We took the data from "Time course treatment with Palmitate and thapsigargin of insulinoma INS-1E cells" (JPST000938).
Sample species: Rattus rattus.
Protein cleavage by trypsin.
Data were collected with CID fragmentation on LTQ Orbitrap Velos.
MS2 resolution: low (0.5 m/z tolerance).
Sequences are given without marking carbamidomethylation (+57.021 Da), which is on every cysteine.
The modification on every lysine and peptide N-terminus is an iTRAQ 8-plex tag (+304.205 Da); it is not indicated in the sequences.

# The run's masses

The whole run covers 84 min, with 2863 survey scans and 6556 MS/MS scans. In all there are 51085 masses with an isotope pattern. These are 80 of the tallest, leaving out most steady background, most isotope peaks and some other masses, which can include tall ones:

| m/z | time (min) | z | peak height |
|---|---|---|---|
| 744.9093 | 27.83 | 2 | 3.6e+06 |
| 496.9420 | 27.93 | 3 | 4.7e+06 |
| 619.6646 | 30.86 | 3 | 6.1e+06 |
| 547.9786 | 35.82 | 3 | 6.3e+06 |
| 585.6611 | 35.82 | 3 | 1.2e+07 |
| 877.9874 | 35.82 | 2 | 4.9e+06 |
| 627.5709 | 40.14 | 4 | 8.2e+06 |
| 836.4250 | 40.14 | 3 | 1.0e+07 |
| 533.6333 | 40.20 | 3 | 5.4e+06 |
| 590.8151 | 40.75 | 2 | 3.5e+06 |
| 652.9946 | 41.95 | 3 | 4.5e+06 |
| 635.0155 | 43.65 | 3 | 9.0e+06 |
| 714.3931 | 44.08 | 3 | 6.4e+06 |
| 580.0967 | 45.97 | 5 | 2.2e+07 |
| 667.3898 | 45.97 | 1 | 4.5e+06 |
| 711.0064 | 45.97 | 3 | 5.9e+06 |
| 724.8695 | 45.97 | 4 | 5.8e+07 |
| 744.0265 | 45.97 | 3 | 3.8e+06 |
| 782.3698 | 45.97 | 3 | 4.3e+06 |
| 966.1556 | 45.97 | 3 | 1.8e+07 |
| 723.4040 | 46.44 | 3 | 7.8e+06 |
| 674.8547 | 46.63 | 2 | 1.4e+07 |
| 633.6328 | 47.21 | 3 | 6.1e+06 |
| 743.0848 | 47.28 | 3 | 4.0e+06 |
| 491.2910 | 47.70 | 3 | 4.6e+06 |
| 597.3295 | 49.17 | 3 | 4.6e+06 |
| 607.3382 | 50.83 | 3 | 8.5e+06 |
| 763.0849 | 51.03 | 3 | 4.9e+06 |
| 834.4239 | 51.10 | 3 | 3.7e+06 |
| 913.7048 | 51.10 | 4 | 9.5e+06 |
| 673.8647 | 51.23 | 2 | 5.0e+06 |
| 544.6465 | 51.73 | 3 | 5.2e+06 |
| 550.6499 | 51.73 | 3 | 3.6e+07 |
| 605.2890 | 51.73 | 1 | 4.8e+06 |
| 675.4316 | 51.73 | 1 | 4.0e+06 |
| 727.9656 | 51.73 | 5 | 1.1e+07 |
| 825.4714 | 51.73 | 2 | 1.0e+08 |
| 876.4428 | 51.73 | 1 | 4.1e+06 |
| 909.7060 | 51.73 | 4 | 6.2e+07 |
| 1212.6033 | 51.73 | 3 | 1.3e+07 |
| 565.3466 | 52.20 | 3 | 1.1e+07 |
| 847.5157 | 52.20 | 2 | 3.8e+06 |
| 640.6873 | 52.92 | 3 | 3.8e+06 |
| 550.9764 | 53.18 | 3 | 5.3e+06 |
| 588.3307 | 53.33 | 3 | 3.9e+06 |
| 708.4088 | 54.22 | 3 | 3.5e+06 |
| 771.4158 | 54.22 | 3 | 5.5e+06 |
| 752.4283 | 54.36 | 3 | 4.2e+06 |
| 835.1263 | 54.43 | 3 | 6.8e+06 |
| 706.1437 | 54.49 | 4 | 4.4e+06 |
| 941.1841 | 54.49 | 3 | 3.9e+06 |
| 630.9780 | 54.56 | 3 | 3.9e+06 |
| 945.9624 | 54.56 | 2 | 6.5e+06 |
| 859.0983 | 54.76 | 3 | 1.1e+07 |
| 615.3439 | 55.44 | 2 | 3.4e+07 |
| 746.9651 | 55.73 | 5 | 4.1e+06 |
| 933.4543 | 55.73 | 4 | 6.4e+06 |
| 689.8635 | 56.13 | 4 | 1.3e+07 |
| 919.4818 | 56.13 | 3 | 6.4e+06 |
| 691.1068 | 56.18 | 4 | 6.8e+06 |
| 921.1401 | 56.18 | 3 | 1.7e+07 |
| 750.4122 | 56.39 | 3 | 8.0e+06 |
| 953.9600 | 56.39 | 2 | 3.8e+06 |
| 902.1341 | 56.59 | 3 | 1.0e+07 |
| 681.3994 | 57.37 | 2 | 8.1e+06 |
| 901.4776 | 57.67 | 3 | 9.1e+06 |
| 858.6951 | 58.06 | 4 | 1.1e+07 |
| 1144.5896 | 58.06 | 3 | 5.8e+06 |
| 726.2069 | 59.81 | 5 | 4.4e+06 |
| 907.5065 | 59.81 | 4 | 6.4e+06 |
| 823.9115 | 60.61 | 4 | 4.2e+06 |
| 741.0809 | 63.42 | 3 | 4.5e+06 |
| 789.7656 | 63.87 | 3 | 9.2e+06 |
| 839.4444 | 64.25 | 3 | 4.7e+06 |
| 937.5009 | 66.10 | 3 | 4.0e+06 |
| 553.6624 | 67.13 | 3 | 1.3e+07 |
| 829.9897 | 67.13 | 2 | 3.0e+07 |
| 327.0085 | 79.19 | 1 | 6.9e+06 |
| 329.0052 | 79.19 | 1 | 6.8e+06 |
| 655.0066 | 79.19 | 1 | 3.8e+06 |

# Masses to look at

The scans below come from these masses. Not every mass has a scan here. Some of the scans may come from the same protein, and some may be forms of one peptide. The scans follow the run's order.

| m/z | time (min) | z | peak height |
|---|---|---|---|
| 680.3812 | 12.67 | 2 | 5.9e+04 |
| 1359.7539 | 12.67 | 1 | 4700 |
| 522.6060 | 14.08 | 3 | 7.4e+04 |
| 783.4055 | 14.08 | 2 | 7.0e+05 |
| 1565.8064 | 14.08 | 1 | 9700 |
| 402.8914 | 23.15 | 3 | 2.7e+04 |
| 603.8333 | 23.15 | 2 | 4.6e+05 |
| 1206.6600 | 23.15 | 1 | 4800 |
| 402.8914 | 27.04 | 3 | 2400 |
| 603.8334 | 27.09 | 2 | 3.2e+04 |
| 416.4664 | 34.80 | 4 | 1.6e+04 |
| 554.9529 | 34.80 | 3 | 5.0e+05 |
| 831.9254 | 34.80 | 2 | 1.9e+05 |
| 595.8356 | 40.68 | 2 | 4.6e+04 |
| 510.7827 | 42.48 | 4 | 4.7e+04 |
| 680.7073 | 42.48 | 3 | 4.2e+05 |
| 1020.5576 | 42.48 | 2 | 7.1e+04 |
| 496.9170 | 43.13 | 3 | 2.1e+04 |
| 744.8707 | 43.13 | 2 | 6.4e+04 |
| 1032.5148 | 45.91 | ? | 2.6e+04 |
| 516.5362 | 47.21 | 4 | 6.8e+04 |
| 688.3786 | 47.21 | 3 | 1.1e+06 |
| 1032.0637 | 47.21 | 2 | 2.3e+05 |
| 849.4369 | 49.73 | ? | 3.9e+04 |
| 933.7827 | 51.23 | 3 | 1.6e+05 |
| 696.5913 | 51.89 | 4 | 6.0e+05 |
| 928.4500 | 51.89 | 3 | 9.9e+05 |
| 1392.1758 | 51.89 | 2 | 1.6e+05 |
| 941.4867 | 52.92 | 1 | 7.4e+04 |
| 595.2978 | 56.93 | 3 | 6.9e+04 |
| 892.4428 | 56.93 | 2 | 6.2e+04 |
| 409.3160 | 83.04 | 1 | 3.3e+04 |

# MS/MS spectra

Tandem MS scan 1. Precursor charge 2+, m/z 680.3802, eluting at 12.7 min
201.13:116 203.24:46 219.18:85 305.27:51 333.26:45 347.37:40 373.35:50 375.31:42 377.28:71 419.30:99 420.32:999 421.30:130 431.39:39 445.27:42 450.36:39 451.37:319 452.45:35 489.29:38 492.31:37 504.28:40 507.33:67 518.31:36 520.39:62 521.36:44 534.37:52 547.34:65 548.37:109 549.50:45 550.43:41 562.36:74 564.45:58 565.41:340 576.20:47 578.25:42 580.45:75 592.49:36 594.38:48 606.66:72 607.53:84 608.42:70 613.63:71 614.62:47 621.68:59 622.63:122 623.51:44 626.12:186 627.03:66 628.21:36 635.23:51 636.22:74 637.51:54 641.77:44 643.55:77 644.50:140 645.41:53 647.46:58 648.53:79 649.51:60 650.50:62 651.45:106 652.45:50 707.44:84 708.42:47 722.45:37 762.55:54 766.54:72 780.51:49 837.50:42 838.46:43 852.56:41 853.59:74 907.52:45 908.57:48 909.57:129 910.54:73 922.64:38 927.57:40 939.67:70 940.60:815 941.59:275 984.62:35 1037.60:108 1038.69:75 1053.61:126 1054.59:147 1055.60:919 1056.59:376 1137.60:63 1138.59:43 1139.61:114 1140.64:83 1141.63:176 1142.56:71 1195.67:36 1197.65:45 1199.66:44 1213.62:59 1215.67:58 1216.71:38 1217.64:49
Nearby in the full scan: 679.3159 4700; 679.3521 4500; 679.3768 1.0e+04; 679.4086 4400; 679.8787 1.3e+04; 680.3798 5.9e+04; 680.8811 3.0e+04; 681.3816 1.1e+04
Peak identities:
451.37 y1 +K
580.45 y2 +E
766.54 y4 +SV
853.59 y5 +S
940.60 y6 +S
420.32 b1 +D
507.33 b2 +S
594.38 b3 +S
780.51 b5 +SV
909.57 b6 +E
922.64 y6-H2O
489.29 b2-H2O
762.55 b5-H2O
421.30 b1 M+1
452.45 y1 M+1
910.54 b6 M+1
941.59 y6 M+1
Rank 1: DSSSVEK
Reliability: high
Lower-ranked matches: -
Source protein: Heterogeneous nuclear ribonucleoprotein A/B (Hnrnpab, A6HE59, Rattus norvegicus)

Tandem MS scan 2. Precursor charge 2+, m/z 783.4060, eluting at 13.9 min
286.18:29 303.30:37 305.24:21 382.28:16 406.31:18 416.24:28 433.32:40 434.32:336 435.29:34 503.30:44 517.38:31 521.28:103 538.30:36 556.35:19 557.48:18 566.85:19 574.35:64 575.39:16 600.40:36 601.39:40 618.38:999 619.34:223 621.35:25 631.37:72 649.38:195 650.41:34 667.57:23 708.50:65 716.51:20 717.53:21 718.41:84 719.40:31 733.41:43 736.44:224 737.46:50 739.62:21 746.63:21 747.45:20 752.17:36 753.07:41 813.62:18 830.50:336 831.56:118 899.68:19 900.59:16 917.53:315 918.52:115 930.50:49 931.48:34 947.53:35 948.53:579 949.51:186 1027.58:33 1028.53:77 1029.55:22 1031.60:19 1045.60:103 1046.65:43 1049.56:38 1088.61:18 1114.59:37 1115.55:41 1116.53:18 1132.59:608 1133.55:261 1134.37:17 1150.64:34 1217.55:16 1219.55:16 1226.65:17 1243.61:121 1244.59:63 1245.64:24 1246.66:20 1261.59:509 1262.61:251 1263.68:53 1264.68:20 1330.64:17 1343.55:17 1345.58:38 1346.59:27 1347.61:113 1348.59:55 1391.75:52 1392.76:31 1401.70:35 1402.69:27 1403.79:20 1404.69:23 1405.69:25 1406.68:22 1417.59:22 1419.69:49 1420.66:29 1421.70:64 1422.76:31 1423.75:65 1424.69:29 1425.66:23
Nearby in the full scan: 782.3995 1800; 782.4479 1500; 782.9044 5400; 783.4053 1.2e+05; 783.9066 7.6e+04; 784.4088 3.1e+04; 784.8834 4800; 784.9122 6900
Peak identities:
303.30 y2 +QR
416.24 y3 +I
517.38 y4 +T
618.38 y5 +T
733.41 y6 +D
830.50 y7 +P
917.53 y8 +S
1045.60 y9 +Q
1132.59 y10 +S
434.32 b1 +E
521.28 b2 +S
649.38 b3 +Q
736.44 b4 +S
948.53 b6 +PD
1049.56 b7 +T
1150.64 b8 +T
1263.68 b9 +I
1391.75 b10 +Q
286.18 y2-NH3
600.40 y5-H2O
601.39 y5-NH3
716.51 y6-NH3
1027.58 y9-H2O
1028.53 y9-NH3
1114.59 y10-H2O
1115.55 y10-NH3
503.30 b2-H2O
631.37 b3-H2O
718.41 b4-H2O
930.50 b6-H2O
1031.60 b7-H2O
406.31 a1
621.35 a3
708.50 a4
435.29 b1 M+1
619.34 y5 M+1
650.41 b3 M+1
737.46 b4 M+1
831.56 y7 M+1
918.52 y8 M+1
949.51 b6 M+1
1029.55 y9-NH3 M+1
1046.65 y9 M+1
1116.53 y10-NH3 M+1
1264.68 b9 M+1
1392.76 b10 M+1
Rank 1: ESQSPDTTIQR
Reliability: very high
Lower-ranked matches: -
Source protein: Transportin 1 (Tnpo1, A0A8I6AK79, Rattus norvegicus)

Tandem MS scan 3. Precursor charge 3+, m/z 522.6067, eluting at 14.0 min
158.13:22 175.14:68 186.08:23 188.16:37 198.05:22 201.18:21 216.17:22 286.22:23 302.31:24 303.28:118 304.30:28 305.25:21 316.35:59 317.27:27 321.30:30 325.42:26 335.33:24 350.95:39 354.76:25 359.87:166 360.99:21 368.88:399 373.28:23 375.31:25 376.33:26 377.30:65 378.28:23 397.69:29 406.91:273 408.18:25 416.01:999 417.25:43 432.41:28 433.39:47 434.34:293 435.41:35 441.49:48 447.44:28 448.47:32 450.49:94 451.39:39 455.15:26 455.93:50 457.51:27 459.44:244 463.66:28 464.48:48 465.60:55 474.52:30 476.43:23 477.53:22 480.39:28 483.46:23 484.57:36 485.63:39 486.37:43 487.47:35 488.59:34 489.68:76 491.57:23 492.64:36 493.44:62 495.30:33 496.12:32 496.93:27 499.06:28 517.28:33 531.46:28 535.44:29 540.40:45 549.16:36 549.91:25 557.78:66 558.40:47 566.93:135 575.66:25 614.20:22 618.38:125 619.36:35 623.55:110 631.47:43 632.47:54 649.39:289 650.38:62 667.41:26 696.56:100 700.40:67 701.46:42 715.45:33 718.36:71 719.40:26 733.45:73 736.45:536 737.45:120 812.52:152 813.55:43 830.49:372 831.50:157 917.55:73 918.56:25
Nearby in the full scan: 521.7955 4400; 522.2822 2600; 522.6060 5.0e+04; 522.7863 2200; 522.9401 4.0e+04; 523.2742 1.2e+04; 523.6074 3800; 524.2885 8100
The same neutral mass as scan 2, in a different charge state and at about the same time. The peaks in common include that scan's b1, b3, b4, y2, y5, y6, y7 and y8.
Peak identities:
175.14 y1 +R
303.28 y2 +Q
618.38 y5 +TTI
733.45 y6 +D
830.49 y7 +P
416.01 y7^2
917.55 y8 +S
459.44 y8^2
434.34 b1 +E
649.39 b3 +SQ
736.45 b4 +S
368.88 b4^2
696.56 b10^2
812.52 y7-H2O
406.91 y7-H2O^2
450.49 y8-H2O^2
623.55 b9-H2O^2
566.93 y10^2 or b8-H2O^2
435.41 b1 M+1
619.36 y5 M+1
650.38 b3 M+1
737.45 b4 M+1
813.55 y7-H2O M+1
831.50 y7 M+1
918.56 y8 M+1
Rank 1: ESQSPDTTIQR
Reliability: very high
Lower-ranked matches: -
Source protein: Transportin 1 (Tnpo1, A0A8I6AK79, Rattus norvegicus)

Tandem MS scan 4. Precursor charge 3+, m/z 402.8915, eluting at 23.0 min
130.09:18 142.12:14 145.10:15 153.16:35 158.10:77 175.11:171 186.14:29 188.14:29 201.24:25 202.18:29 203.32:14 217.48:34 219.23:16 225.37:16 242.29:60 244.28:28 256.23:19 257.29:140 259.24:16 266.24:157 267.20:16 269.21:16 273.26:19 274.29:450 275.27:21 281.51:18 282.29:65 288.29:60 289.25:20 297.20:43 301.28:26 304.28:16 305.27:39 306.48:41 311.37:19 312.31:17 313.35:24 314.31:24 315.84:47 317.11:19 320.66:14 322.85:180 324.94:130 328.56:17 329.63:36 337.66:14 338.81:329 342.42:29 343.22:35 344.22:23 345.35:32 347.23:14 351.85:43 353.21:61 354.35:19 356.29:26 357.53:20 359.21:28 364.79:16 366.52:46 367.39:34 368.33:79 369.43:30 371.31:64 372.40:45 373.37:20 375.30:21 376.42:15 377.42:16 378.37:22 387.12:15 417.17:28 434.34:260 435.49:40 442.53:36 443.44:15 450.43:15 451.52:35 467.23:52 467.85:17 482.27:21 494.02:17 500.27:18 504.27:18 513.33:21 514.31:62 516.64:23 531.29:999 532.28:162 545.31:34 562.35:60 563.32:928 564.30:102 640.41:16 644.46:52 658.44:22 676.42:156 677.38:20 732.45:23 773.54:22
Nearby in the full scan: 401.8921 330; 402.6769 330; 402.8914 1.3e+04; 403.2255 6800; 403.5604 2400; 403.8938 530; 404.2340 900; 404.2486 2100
Peak identities:
175.11 y1 +R
274.29 y2 +V
531.29 y4 +QE
266.24 y4^2
644.46 y5 +I
322.85 y5^2
773.54 y6 +E
434.34 b1 +E
563.32 b2 +E
676.42 b3 +I
338.81 b3^2
158.10 y1-NH3
545.31 b2-H2O
658.44 b3-H2O
257.29 y4-H2O^2 or y2-NH3
435.49 b1 M+1
532.28 y4 M+1
564.30 b2 M+1
677.38 b3 M+1
Rank 1: EEIQEVR
Reliability: very high
Lower-ranked matches: -
Source protein: Pyruvate dehydrogenase E1 component subunit alpha, somatic form, mitochondrial (Pdha1, P26284, Rattus norvegicus)

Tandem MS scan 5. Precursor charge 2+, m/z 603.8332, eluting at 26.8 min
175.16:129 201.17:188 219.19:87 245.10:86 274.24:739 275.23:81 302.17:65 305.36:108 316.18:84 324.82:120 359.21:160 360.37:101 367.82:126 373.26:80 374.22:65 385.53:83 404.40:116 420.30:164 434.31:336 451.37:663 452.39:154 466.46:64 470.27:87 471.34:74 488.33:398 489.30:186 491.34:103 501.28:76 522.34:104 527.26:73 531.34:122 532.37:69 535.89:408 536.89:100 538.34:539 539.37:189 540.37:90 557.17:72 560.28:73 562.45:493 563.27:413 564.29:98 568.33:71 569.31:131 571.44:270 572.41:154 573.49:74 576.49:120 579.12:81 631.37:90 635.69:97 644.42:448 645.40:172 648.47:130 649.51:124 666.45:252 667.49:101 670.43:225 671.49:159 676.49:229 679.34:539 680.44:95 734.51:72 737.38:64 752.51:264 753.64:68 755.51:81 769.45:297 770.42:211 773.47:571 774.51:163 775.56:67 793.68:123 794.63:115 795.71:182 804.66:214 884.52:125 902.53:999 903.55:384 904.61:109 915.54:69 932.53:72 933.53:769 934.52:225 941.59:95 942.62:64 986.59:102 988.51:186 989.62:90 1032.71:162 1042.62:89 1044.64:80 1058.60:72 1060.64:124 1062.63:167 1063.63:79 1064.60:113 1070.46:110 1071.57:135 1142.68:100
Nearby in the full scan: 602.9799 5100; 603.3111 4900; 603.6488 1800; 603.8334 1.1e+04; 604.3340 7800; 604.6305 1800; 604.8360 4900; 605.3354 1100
Same neutral mass as scan 4, at another charge, but 4 min later. Shared peaks include that scan's b1, b3, y1, y2, y4, y5 and y6.
Peak identities:
175.16 y1 +R
274.24 y2 +V
531.34 y4 +QE
644.42 y5 +I
773.47 y6 +E
434.31 b1 +E
676.49 b3 +EI
933.53 b5 +QE
1032.71 b6 +V
915.54 b5-H2O
648.47 a3
645.40 y5 M+1
774.51 y6 M+1
934.52 b5 M+1
Rank 1: EEIQEVR
Reliability: very high
Lower-ranked matches: -
Source protein: Pyruvate dehydrogenase E1 component subunit alpha, somatic form, mitochondrial (Pdha1, P26284, Rattus norvegicus)

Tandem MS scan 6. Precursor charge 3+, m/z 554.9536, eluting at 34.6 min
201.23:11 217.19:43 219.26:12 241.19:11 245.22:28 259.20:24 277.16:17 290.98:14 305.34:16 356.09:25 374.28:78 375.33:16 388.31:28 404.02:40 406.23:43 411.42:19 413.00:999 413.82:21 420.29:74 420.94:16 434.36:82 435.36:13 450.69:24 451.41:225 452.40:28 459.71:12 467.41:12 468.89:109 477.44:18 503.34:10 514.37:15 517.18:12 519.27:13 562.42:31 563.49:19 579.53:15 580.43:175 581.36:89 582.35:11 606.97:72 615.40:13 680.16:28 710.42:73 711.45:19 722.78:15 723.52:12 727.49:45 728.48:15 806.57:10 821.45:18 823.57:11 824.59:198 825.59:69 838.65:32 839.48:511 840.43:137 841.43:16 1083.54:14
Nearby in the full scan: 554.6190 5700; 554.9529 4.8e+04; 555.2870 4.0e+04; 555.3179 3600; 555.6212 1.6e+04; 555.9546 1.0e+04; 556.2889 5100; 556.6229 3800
Peak identities:
451.41 y1 +K
580.43 y2 +E
727.49 y3 +F
824.59 y4 +P
413.00 y4^2
434.36 b1 +E
710.42 b3 +M(ox)E
839.48 b4 +E
420.29 b4^2
1083.54 b6 +PF
562.42 y2-H2O
404.02 y4-H2O^2
435.36 b1 M+1
452.40 y1 M+1
711.45 b3 M+1
728.48 y3 M+1
825.59 y4 M+1
840.43 b4 M+1
Rank 1: EM(ox)EEPFEK
Reliability: very high
Lower-ranked matches: -
Source protein: Adenylosuccinate lyase (Adsl, A6HSY1, Rattus norvegicus)

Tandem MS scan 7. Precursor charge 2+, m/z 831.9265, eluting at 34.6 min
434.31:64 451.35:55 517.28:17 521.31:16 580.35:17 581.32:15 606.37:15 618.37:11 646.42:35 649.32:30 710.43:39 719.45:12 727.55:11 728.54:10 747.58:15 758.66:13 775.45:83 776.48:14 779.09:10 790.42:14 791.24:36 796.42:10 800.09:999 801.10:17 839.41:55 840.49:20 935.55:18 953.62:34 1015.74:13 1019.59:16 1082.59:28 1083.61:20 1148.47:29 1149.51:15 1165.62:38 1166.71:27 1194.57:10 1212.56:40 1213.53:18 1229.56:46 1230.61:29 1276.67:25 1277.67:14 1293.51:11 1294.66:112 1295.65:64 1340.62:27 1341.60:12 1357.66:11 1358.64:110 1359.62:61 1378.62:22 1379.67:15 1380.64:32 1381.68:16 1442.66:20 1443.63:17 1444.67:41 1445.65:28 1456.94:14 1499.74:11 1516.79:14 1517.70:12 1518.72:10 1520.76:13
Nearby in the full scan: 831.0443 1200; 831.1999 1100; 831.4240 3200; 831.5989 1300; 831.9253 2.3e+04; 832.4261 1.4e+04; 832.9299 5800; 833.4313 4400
Peak identities:
451.35 y1 +K
953.62 y5
1082.59 y6 +E
1229.56 y7 +M(ox)
839.41 b4
840.49 b4 M+1
1230.61 y7 M+1
Rank 1: EM(ox)EEPFEK
Reliability: high
Lower-ranked matches: -
Source protein: Adenylosuccinate lyase (Adsl, A6HSY1, Rattus norvegicus)

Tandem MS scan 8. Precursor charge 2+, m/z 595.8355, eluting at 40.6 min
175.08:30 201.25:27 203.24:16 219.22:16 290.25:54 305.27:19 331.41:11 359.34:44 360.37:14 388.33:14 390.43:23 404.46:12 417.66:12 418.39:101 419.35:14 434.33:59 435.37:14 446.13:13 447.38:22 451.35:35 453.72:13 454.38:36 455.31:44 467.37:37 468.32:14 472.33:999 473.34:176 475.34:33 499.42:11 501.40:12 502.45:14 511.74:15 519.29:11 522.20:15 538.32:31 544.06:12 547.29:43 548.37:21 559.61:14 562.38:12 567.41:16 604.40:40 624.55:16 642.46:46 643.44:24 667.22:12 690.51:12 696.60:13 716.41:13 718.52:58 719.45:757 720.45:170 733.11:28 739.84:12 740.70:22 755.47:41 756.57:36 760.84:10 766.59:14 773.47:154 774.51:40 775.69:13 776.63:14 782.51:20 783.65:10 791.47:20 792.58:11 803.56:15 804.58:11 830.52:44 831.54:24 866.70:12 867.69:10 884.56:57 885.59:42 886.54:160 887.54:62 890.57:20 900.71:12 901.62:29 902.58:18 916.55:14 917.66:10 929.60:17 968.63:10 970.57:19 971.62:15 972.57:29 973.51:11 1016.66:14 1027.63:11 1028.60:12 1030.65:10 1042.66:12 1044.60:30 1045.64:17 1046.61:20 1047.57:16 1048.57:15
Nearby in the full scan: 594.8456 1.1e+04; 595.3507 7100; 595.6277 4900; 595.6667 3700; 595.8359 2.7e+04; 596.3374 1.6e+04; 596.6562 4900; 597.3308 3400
Peak identities:
175.08 y1 +R
472.33 y4 +PLS
773.47 y7 +GED
418.39 b1 +L
475.34 b2 +G
604.40 b3 +E
719.45 b4 +D
454.38 y4-H2O
455.31 y4-NH3
755.47 y7-H2O
390.43 a1
447.38 a2
901.62 a6
419.35 b1 M+1
473.34 y4 M+1
720.45 b4 M+1
774.51 y7 M+1
Rank 1: LGEDPLSR
Reliability: high
Lower-ranked matches: -
Source protein: Eukaryotic translation initiation factor 3 subunit A (Eif3a, Q1JU68, Rattus norvegicus)

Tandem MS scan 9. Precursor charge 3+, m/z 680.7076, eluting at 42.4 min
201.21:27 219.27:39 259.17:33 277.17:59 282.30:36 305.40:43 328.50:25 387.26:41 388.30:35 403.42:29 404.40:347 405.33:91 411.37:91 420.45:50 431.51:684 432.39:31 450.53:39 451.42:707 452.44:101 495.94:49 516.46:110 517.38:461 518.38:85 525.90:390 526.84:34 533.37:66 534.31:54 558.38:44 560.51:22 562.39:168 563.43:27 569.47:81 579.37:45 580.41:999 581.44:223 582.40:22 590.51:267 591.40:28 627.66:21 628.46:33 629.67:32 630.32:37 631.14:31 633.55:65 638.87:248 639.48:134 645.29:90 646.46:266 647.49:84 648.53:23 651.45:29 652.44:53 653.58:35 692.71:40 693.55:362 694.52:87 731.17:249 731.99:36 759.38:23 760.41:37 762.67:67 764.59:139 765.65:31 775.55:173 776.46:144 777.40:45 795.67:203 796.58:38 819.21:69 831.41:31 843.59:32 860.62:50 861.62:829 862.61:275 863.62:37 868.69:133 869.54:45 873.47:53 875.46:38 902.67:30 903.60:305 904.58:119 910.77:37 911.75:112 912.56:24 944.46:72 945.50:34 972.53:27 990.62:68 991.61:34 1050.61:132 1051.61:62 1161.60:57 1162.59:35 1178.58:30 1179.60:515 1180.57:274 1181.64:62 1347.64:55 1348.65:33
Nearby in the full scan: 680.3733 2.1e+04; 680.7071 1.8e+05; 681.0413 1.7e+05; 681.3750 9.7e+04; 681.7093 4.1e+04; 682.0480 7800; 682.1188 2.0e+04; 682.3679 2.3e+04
Peak identities:
451.42 y1 +K
580.41 y2 +E
693.55 y3 +L
764.59 y4 +A
861.62 y5 +P
431.51 y5^2
990.62 y6 +E
495.94 y6^2
569.47 y7^2 +M(ox)
633.55 y8^2 +Q
404.40 b1 +V
517.38 b2 +I
646.46 b3 +E
775.55 b4 +E
903.60 b5 +Q
1050.61 b6 +M(ox)
525.90 b6^2
1179.60 b7 +E
590.51 b7^2
638.87 b8^2 +P
731.17 b10^2 +AL
795.67 b11^2 +E
562.39 y2-H2O
843.59 y5-H2O
628.46 b3-H2O
405.33 b1 M+1
452.44 y1 M+1
518.38 b2 M+1
581.44 y2 M+1
647.49 b3 M+1
694.52 y3 M+1
765.65 y4 M+1
862.61 y5 M+1
904.58 b5 M+1
991.61 y6 M+1
1051.61 b6 M+1
1180.57 b7 M+1
Rank 1: VIEEQM(ox)EPALEK
Reliability: very high
Lower-ranked matches: -
Source protein: Leucine-rich PPR motif-containing protein, mitochondrial (Lrpprc, Q5SGE0, Rattus norvegicus)

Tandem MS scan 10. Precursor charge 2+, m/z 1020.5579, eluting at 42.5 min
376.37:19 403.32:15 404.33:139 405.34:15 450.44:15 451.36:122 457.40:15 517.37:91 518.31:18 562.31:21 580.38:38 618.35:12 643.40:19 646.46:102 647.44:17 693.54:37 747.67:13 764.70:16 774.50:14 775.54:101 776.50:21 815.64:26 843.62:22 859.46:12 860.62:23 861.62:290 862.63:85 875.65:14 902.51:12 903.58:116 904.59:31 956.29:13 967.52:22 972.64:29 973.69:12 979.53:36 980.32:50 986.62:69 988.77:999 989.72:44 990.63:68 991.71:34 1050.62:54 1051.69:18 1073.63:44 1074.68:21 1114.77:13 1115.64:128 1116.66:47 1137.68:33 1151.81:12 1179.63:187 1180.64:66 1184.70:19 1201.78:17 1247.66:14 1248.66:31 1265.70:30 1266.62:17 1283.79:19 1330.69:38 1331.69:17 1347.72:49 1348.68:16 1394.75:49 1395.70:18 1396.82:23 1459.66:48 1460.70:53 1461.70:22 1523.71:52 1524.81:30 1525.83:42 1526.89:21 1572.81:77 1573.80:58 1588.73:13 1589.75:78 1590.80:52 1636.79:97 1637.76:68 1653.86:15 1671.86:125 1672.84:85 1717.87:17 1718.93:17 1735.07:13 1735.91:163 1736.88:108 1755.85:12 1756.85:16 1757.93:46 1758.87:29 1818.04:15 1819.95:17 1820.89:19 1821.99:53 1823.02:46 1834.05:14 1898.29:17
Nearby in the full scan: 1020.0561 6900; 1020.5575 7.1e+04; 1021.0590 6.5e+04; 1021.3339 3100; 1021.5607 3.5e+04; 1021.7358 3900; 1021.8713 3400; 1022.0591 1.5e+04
The same neutral mass as scan 9, at another charge and at about the same time. Shared peaks include that scan's b5, b6, b7, y1, y2, y3, y5 and y6.
Peak identities:
451.36 y1 +K
580.38 y2 +E
693.54 y3 +L
861.62 y5 +PA
990.63 y6 +E
1137.68 y7 +M(ox)
1265.70 y8 +Q
1394.75 y9 +E
1523.71 y10 +E
1636.79 y11 +I
404.33 b1 +V
517.37 b2 +I
646.46 b3 +E
775.54 b4 +E
903.58 b5 +Q
1050.62 b6 +M(ox)
1179.63 b7 +E
1347.72 b9 +PA
1460.70 b10 +L
1589.75 b11 +E
562.31 y2-H2O
843.62 y5-H2O
972.64 y6-H2O
1330.69 b9-NH3
1572.81 b11-NH3
405.34 b1 M+1
518.31 b2 M+1
647.44 b3 M+1
776.50 b4 M+1
862.63 y5 M+1
904.59 b5 M+1
991.71 y6 M+1
1051.69 b6 M+1
1180.64 b7 M+1
1266.62 y8 M+1
1331.69 b9-NH3 M+1
1348.68 b9 M+1
1395.70 y9 M+1
1461.70 b10 M+1
1524.81 y10 M+1
1573.80 b11-NH3 M+1
1590.80 b11 M+1
1637.76 y11 M+1
Rank 1: VIEEQM(ox)EPALEK
Reliability: very high
Lower-ranked matches: -
Source protein: Leucine-rich PPR motif-containing protein, mitochondrial (Lrpprc, Q5SGE0, Rattus norvegicus)

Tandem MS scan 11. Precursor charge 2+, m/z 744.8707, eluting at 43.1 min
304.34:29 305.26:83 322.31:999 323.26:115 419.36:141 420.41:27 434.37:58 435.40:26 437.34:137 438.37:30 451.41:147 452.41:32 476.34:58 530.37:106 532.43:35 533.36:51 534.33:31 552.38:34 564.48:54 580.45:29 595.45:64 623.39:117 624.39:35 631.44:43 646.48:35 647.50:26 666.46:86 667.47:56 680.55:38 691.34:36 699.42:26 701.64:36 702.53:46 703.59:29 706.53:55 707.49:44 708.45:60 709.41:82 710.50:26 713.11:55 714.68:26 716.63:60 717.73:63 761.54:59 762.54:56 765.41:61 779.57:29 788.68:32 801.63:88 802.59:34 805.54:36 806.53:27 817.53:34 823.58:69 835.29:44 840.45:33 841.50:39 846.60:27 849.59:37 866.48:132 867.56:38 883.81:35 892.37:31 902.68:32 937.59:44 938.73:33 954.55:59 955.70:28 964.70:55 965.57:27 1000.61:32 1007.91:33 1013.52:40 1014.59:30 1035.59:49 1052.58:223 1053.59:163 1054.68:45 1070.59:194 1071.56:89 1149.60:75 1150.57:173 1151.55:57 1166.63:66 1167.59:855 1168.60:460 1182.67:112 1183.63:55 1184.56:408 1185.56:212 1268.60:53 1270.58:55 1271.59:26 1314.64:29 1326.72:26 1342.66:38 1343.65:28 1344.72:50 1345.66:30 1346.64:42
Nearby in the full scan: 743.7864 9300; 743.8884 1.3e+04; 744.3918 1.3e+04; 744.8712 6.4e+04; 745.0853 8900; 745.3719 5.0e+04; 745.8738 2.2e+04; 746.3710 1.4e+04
Peak identities:
322.31 y2 +FR
437.34 y3 +D
552.38 y4 +D
666.46 y5 +N
765.41 y6 +V
866.48 y7 +T
1013.52 y8 +F
1070.59 y9 +G
419.36 b1 +N
476.34 b2 +G
623.39 b3 +F
823.58 b5 +TV
937.59 b6 +N
1052.58 b7 +D
1167.59 b8 +D
1314.64 b9 +F
305.26 y2-NH3
706.53 b4-H2O
805.54 b5-H2O
1035.59 b7-NH3
1149.60 b8-H2O
1150.57 b8-NH3
595.45 a3
420.41 b1 M+1
438.37 y3 M+1
624.39 b3 M+1
867.56 y7 M+1
938.73 b6 M+1
1014.59 y8 M+1
1071.56 y9 M+1
1151.55 b8-NH3 M+1
1168.60 b8 M+1
Rank 1: NGFTVNDDFR
Reliability: very high
Lower-ranked matches: -
Source protein: UBX domain-containing protein 2A (Ubxn2a, D3ZID8, Rattus norvegicus)

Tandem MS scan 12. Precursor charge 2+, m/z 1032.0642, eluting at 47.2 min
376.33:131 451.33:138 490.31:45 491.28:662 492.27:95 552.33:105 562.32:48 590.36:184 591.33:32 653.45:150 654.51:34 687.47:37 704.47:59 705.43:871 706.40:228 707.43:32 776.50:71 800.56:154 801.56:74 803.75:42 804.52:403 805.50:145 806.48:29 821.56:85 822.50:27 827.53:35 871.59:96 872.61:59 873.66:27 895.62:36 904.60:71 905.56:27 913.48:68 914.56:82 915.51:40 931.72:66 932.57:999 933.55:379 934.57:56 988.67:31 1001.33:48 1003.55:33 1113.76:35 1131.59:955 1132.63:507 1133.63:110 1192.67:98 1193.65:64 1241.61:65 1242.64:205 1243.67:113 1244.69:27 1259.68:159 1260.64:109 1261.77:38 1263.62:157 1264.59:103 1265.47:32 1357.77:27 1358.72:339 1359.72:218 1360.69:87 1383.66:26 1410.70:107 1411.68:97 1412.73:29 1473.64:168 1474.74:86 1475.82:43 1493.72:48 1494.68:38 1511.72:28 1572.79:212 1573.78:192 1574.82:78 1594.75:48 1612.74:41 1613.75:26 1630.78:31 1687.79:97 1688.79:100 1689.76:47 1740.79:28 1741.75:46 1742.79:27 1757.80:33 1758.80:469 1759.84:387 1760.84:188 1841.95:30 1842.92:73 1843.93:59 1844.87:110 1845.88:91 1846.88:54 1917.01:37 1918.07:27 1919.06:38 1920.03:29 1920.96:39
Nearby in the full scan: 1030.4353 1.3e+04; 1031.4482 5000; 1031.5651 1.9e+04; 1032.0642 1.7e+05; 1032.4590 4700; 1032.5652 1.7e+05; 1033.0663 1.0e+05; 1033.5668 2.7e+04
Peak identities:
451.33 y1 +K
552.33 y2 +T
653.45 y3 +T
800.56 y4 +F
871.59 y5 +A
1131.59 y7 +PY
1259.68 y8 +Q
1358.72 y9 +V
1473.64 y10 +D
1572.79 y11 +V
1687.79 y12 +D
376.33 b1 +A
491.28 b2 +D
590.36 b3 +V
705.43 b4 +D
804.52 b5 +V
932.57 b6 +Q
1192.67 b8 +PY
1263.62 b9 +A
1410.70 b10 +F
1511.72 b11 +T
1612.74 b12 +T
1113.76 y7-H2O
1241.61 y8-H2O
1242.64 y8-NH3
687.47 b4-H2O
914.56 b6-H2O
1493.72 b11-H2O
1594.75 b12-H2O
562.32 a3
776.50 a5
904.60 a6
492.27 b2 M+1
591.33 b3 M+1
654.51 y3 M+1
706.40 b4 M+1
801.56 y4 M+1
805.50 b5 M+1
872.61 y5 M+1
933.55 b6 M+1
1132.63 y7 M+1
1193.65 b8 M+1
1243.67 y8-NH3 M+1
1260.64 y8 M+1
1264.59 b9 M+1
1359.72 y9 M+1
1411.68 b10 M+1
1474.74 y10 M+1
1573.78 y11 M+1
1613.75 b12 M+1
1688.79 y12 M+1
Rank 1: ADVDVQPYAFTTK
Reliability: very high
Lower-ranked matches: -
Source protein: GTP-binding protein 4 (rCG_30555, A6KN11, Rattus norvegicus)

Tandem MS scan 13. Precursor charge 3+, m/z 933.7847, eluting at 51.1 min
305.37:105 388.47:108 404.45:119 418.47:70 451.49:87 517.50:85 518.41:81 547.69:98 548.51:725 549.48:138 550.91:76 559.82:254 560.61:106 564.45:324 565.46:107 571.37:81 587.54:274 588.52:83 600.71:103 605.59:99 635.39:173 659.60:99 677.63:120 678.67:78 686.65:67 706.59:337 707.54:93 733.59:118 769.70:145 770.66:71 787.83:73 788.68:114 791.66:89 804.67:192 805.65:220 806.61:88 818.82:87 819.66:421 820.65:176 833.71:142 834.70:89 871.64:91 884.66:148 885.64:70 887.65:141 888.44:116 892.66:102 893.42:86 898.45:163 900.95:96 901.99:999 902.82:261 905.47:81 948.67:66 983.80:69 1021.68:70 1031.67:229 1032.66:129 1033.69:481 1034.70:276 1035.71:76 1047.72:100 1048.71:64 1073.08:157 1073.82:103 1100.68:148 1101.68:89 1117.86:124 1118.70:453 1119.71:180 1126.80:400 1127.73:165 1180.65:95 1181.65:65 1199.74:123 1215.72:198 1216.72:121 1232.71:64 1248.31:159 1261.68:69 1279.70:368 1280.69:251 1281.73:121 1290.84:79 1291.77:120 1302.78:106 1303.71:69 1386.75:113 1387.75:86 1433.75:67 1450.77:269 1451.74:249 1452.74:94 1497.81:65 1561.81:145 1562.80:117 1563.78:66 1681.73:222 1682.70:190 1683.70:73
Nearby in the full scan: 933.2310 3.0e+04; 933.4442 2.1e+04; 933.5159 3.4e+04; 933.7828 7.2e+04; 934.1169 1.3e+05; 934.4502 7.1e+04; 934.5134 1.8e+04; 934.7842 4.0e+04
Peak identities:
451.49 y1 +K
548.51 y2 +P
677.63 y3 +E
805.65 y4 +Q
1021.68 y6 +SE
1118.70 y7 +P
1232.71 y8 +N
418.47 b1 +I
1047.72 b6
1681.73 b12
1126.80 b17^2
1100.68 y7-H2O
1215.72 y8-NH3
549.48 y2 M+1
806.61 y4 M+1
1048.71 b6 M+1
1101.68 y7-H2O M+1
1119.71 y7 M+1
1216.72 y8-NH3 M+1
1682.70 b12 M+1
Rank 1: IM(diox)GFDFCVSSSNPSEQEPK
Reliability: moderate
Lower-ranked matches: -
Source protein: SCY1-like protein 2 (Scyl2, A0A0G2JVC2, Rattus norvegicus), if the peptide is right

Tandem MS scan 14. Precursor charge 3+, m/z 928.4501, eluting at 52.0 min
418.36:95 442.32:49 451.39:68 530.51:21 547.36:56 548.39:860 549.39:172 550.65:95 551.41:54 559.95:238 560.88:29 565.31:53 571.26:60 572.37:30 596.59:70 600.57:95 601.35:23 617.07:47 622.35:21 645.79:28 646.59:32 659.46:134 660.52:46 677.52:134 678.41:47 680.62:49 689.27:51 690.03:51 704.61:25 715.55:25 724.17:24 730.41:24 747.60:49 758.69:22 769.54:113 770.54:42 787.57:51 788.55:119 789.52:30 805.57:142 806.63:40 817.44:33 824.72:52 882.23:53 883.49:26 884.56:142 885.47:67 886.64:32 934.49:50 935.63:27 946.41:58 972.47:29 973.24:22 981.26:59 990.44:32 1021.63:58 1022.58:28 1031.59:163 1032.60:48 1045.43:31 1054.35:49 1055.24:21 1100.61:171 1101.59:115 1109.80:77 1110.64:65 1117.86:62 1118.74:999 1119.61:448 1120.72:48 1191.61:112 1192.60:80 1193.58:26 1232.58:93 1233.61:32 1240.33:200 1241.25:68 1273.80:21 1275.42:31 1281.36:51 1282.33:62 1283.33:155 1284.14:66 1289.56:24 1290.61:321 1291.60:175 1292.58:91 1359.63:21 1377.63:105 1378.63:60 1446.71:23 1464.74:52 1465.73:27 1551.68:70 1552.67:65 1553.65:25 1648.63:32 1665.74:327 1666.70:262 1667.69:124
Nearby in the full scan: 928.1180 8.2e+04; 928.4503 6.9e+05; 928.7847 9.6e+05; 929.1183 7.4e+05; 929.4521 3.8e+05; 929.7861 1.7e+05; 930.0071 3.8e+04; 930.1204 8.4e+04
Peak identities:
451.39 y1 +K
548.39 y2 +P
677.52 y3 +E
805.57 y4 +Q
934.49 y5 +E
1021.63 y6 +S
559.95 y7^2 +P
1232.58 y8 +N
747.60 y11^2 +SSS
418.36 b1 +I
565.31 b2 +M(ox)
622.35 b3 +G
769.54 b4 +F
884.56 b5 +D
1031.59 b6 +F
1191.61 b7 +C
1290.61 b8 +V
1377.63 b9 +S
1464.74 b10 +S
1551.68 b11 +S
1665.74 b12 +N
659.46 y3-H2O
787.57 y4-H2O
1100.61 y7-H2O
547.36 b2-H2O
1446.71 b10-H2O
1118.74 y7 or b17^2
549.39 y2 M+1
678.41 y3 M+1
770.54 b4 M+1
806.63 y4 M+1
885.47 b5 M+1
935.63 y5 M+1
1022.58 y6 M+1
1032.60 b6 M+1
1192.60 b7 M+1
1233.61 y8 M+1
1291.60 b8 M+1
1378.63 b9 M+1
1465.73 b10 M+1
1552.67 b11 M+1
1666.70 b12 M+1
Rank 1: IM(ox)GFDFCVSSSNPSEQEPK
Reliability: very high
Lower-ranked matches: -
Source protein: SCY1-like protein 2 (Scyl2, A0A0G2JVC2, Rattus norvegicus)

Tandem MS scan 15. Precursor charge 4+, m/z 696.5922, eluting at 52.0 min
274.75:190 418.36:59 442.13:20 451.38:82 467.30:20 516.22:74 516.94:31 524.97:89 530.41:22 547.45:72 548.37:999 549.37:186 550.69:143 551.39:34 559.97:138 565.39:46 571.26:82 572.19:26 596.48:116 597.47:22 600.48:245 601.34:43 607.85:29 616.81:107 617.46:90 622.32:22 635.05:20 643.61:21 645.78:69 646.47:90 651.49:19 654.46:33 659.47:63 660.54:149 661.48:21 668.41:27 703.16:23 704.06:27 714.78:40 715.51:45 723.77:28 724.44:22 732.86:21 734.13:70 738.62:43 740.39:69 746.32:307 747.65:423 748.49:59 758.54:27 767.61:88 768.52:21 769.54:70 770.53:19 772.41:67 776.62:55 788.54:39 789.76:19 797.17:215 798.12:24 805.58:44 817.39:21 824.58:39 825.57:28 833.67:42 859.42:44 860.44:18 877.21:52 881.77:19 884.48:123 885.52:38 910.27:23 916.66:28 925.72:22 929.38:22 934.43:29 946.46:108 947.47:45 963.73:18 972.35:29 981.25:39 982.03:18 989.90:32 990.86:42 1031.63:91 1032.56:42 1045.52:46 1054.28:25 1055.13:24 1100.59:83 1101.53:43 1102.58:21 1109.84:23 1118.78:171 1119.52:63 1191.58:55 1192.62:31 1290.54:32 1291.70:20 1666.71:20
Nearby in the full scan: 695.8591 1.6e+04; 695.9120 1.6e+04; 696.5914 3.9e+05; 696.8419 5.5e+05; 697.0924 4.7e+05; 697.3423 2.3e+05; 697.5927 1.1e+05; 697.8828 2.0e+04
Same neutral mass as scan 14, at another charge and at about the same time. Recurring here: scan 14's b7, b8, y1, y2, y4, y5, y7^2 and y11^2.
Peak identities:
451.38 y1 +K
548.37 y2 +P
274.75 y2^2
805.58 y4 +QE
934.43 y5 +E
559.97 y7^2 +PS
616.81 y8^2 +N
660.54 y9^2 +S
704.06 y10^2 +S
747.65 y11^2 +S
797.17 y12^2 +V
877.21 y13^2 +C
418.36 b1 +I
565.39 b2 +M(ox)
622.32 b3 +G
769.54 b4 +F
884.48 b5 +D
1031.63 b6 +F
1191.58 b7 +C
596.48 b7^2
1290.54 b8 +V
732.86 b10^2 +SS
746.32 b17^3
530.41 y2-H2O
659.47 y3-H2O
1100.59 y7-H2O
547.45 b2-H2O
767.61 b11-H2O^2
1118.78 y7 or b17^2
549.37 y2 M+1
770.53 b4 M+1
885.52 b5 M+1
1032.56 b6 M+1
1101.53 y7-H2O M+1
1192.62 b7 M+1
1291.70 b8 M+1
Rank 1: IM(ox)GFDFCVSSSNPSEQEPK
Reliability: very high
Lower-ranked matches: -
Source protein: SCY1-like protein 2 (Scyl2, A0A0G2JVC2, Rattus norvegicus)

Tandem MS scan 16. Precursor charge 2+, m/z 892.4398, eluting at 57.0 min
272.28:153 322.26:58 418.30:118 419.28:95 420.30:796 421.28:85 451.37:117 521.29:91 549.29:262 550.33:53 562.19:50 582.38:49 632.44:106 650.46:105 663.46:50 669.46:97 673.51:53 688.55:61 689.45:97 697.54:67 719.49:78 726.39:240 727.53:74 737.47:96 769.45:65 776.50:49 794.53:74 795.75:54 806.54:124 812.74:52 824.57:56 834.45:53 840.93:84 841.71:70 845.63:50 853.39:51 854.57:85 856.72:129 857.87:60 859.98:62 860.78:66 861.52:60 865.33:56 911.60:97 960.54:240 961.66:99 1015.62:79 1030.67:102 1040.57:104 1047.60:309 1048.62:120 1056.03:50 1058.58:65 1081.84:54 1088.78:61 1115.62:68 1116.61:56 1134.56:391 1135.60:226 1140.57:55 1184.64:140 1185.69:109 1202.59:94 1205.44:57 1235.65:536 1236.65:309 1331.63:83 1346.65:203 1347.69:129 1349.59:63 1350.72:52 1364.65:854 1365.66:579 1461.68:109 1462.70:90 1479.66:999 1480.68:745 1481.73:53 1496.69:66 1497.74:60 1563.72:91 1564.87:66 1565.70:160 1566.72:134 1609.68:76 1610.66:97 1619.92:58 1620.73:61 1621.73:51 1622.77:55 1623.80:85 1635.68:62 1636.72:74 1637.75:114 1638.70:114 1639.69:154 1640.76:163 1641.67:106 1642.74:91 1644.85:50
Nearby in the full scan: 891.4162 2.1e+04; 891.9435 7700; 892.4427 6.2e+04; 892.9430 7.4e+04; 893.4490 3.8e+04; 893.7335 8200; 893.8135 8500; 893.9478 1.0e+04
Peak identities:
582.38 y4
669.46 y5 +S
726.39 y6 +G
960.54 y8 +SF
1047.60 y9 +S
1134.56 y10 +S
1235.65 y11 +T
1364.65 y12 +E
420.30 b1 +D
549.29 b2 +E
650.46 b3 +T
737.47 b4 +S
1058.58 b7 +SSF
1115.62 b8 +G
1202.59 b9 +S
1349.59 b10 +F
1496.69 b11 +F
1609.68 b12 +L
418.30 y3-NH3
1346.65 y12-H2O
632.44 b3-H2O
719.49 b4-H2O
806.54 b5-H2O
1040.57 b7-H2O
1184.64 b9-H2O
1331.63 b10-H2O
521.29 a2
421.28 b1 M+1
550.33 b2 M+1
727.53 y6 M+1
961.66 y8 M+1
1048.62 y9 M+1
1135.60 y10 M+1
1185.69 b9-H2O M+1
1236.65 y11 M+1
1350.72 b10 M+1
1365.66 y12 M+1
1497.74 b11 M+1
Rank 1: DETSSSFGSFFLR
Reliability: very high
Lower-ranked matches: -
Source protein: Leucine-rich PPR motif-containing protein, mitochondrial (Lrpprc, Q5SGE0, Rattus norvegicus)

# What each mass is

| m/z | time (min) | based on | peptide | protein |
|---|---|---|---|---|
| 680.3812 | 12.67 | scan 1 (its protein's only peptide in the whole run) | DSSSVEK | Hnrnpab (rests on one peptide) |
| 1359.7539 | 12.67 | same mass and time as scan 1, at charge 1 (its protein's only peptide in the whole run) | DSSSVEK | Hnrnpab (rests on one peptide) |
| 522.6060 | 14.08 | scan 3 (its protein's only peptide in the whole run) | ESQSPDTTIQR | Tnpo1 (rests on one peptide) |
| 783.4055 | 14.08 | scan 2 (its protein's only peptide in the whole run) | ESQSPDTTIQR | Tnpo1 (rests on one peptide) |
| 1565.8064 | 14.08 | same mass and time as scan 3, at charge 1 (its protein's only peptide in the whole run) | ESQSPDTTIQR | Tnpo1 (rests on one peptide) |
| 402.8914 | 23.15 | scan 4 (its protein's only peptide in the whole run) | EEIQEVR | Pdha1 (rests on one peptide) |
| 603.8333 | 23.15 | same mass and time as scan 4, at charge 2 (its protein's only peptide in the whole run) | EEIQEVR | Pdha1 (rests on one peptide) |
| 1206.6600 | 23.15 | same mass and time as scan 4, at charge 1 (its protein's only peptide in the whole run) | EEIQEVR | Pdha1 (rests on one peptide) |
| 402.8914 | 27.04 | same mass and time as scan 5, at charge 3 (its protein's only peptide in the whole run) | EEIQEVR | Pdha1 (rests on one peptide) |
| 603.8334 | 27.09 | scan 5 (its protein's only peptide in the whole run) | EEIQEVR | Pdha1 (rests on one peptide) |
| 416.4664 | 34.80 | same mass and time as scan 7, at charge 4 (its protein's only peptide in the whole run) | EM(ox)EEPFEK | Adsl (rests on one peptide) |
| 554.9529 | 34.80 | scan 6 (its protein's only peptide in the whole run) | EM(ox)EEPFEK | Adsl (rests on one peptide) |
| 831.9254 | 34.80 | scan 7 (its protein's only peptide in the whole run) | EM(ox)EEPFEK | Adsl (rests on one peptide) |
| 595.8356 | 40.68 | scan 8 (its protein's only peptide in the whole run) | LGEDPLSR | Eif3a (rests on one peptide) |
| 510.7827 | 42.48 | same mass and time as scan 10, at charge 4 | VIEEQM(ox)EPALEK | Lrpprc |
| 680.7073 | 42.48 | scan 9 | VIEEQM(ox)EPALEK | Lrpprc |
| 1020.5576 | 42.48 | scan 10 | VIEEQM(ox)EPALEK | Lrpprc |
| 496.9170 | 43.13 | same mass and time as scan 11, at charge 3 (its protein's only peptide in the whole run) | NGFTVNDDFR | Ubxn2a (rests on one peptide) |
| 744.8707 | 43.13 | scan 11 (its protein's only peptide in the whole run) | NGFTVNDDFR | Ubxn2a (rests on one peptide) |
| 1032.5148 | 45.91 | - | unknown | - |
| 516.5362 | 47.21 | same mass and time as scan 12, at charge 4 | ADVDVQPYAFTTK | GTP-binding protein 4 (A6KN11) |
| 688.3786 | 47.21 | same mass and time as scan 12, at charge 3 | ADVDVQPYAFTTK | GTP-binding protein 4 (A6KN11) |
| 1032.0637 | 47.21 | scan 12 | ADVDVQPYAFTTK | GTP-binding protein 4 (A6KN11) |
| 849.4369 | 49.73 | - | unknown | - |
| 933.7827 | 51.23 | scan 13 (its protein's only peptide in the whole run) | IM(diox)GFDFCVSSSNPSEQEPK (uncertain) | Scyl2, if the peptide is right (rests on one peptide) |
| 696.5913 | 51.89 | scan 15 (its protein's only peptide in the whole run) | IM(ox)GFDFCVSSSNPSEQEPK | Scyl2 (rests on one peptide) |
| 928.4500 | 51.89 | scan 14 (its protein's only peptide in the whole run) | IM(ox)GFDFCVSSSNPSEQEPK | Scyl2 (rests on one peptide) |
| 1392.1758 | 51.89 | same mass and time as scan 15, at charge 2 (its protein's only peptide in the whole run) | IM(ox)GFDFCVSSSNPSEQEPK | Scyl2 (rests on one peptide) |
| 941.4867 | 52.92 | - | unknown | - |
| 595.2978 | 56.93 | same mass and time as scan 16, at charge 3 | DETSSSFGSFFLR | Lrpprc |
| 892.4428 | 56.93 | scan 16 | DETSSSFGSFFLR | Lrpprc |
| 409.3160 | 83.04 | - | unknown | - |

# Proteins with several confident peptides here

- Scans 9, 10 and 16: 2 peptides of Leucine-rich PPR motif-containing protein, mitochondrial (Lrpprc, Q5SGE0, Rattus norvegicus). These scans cover residues 365-377 and 1223-1234 of its 1392 residues.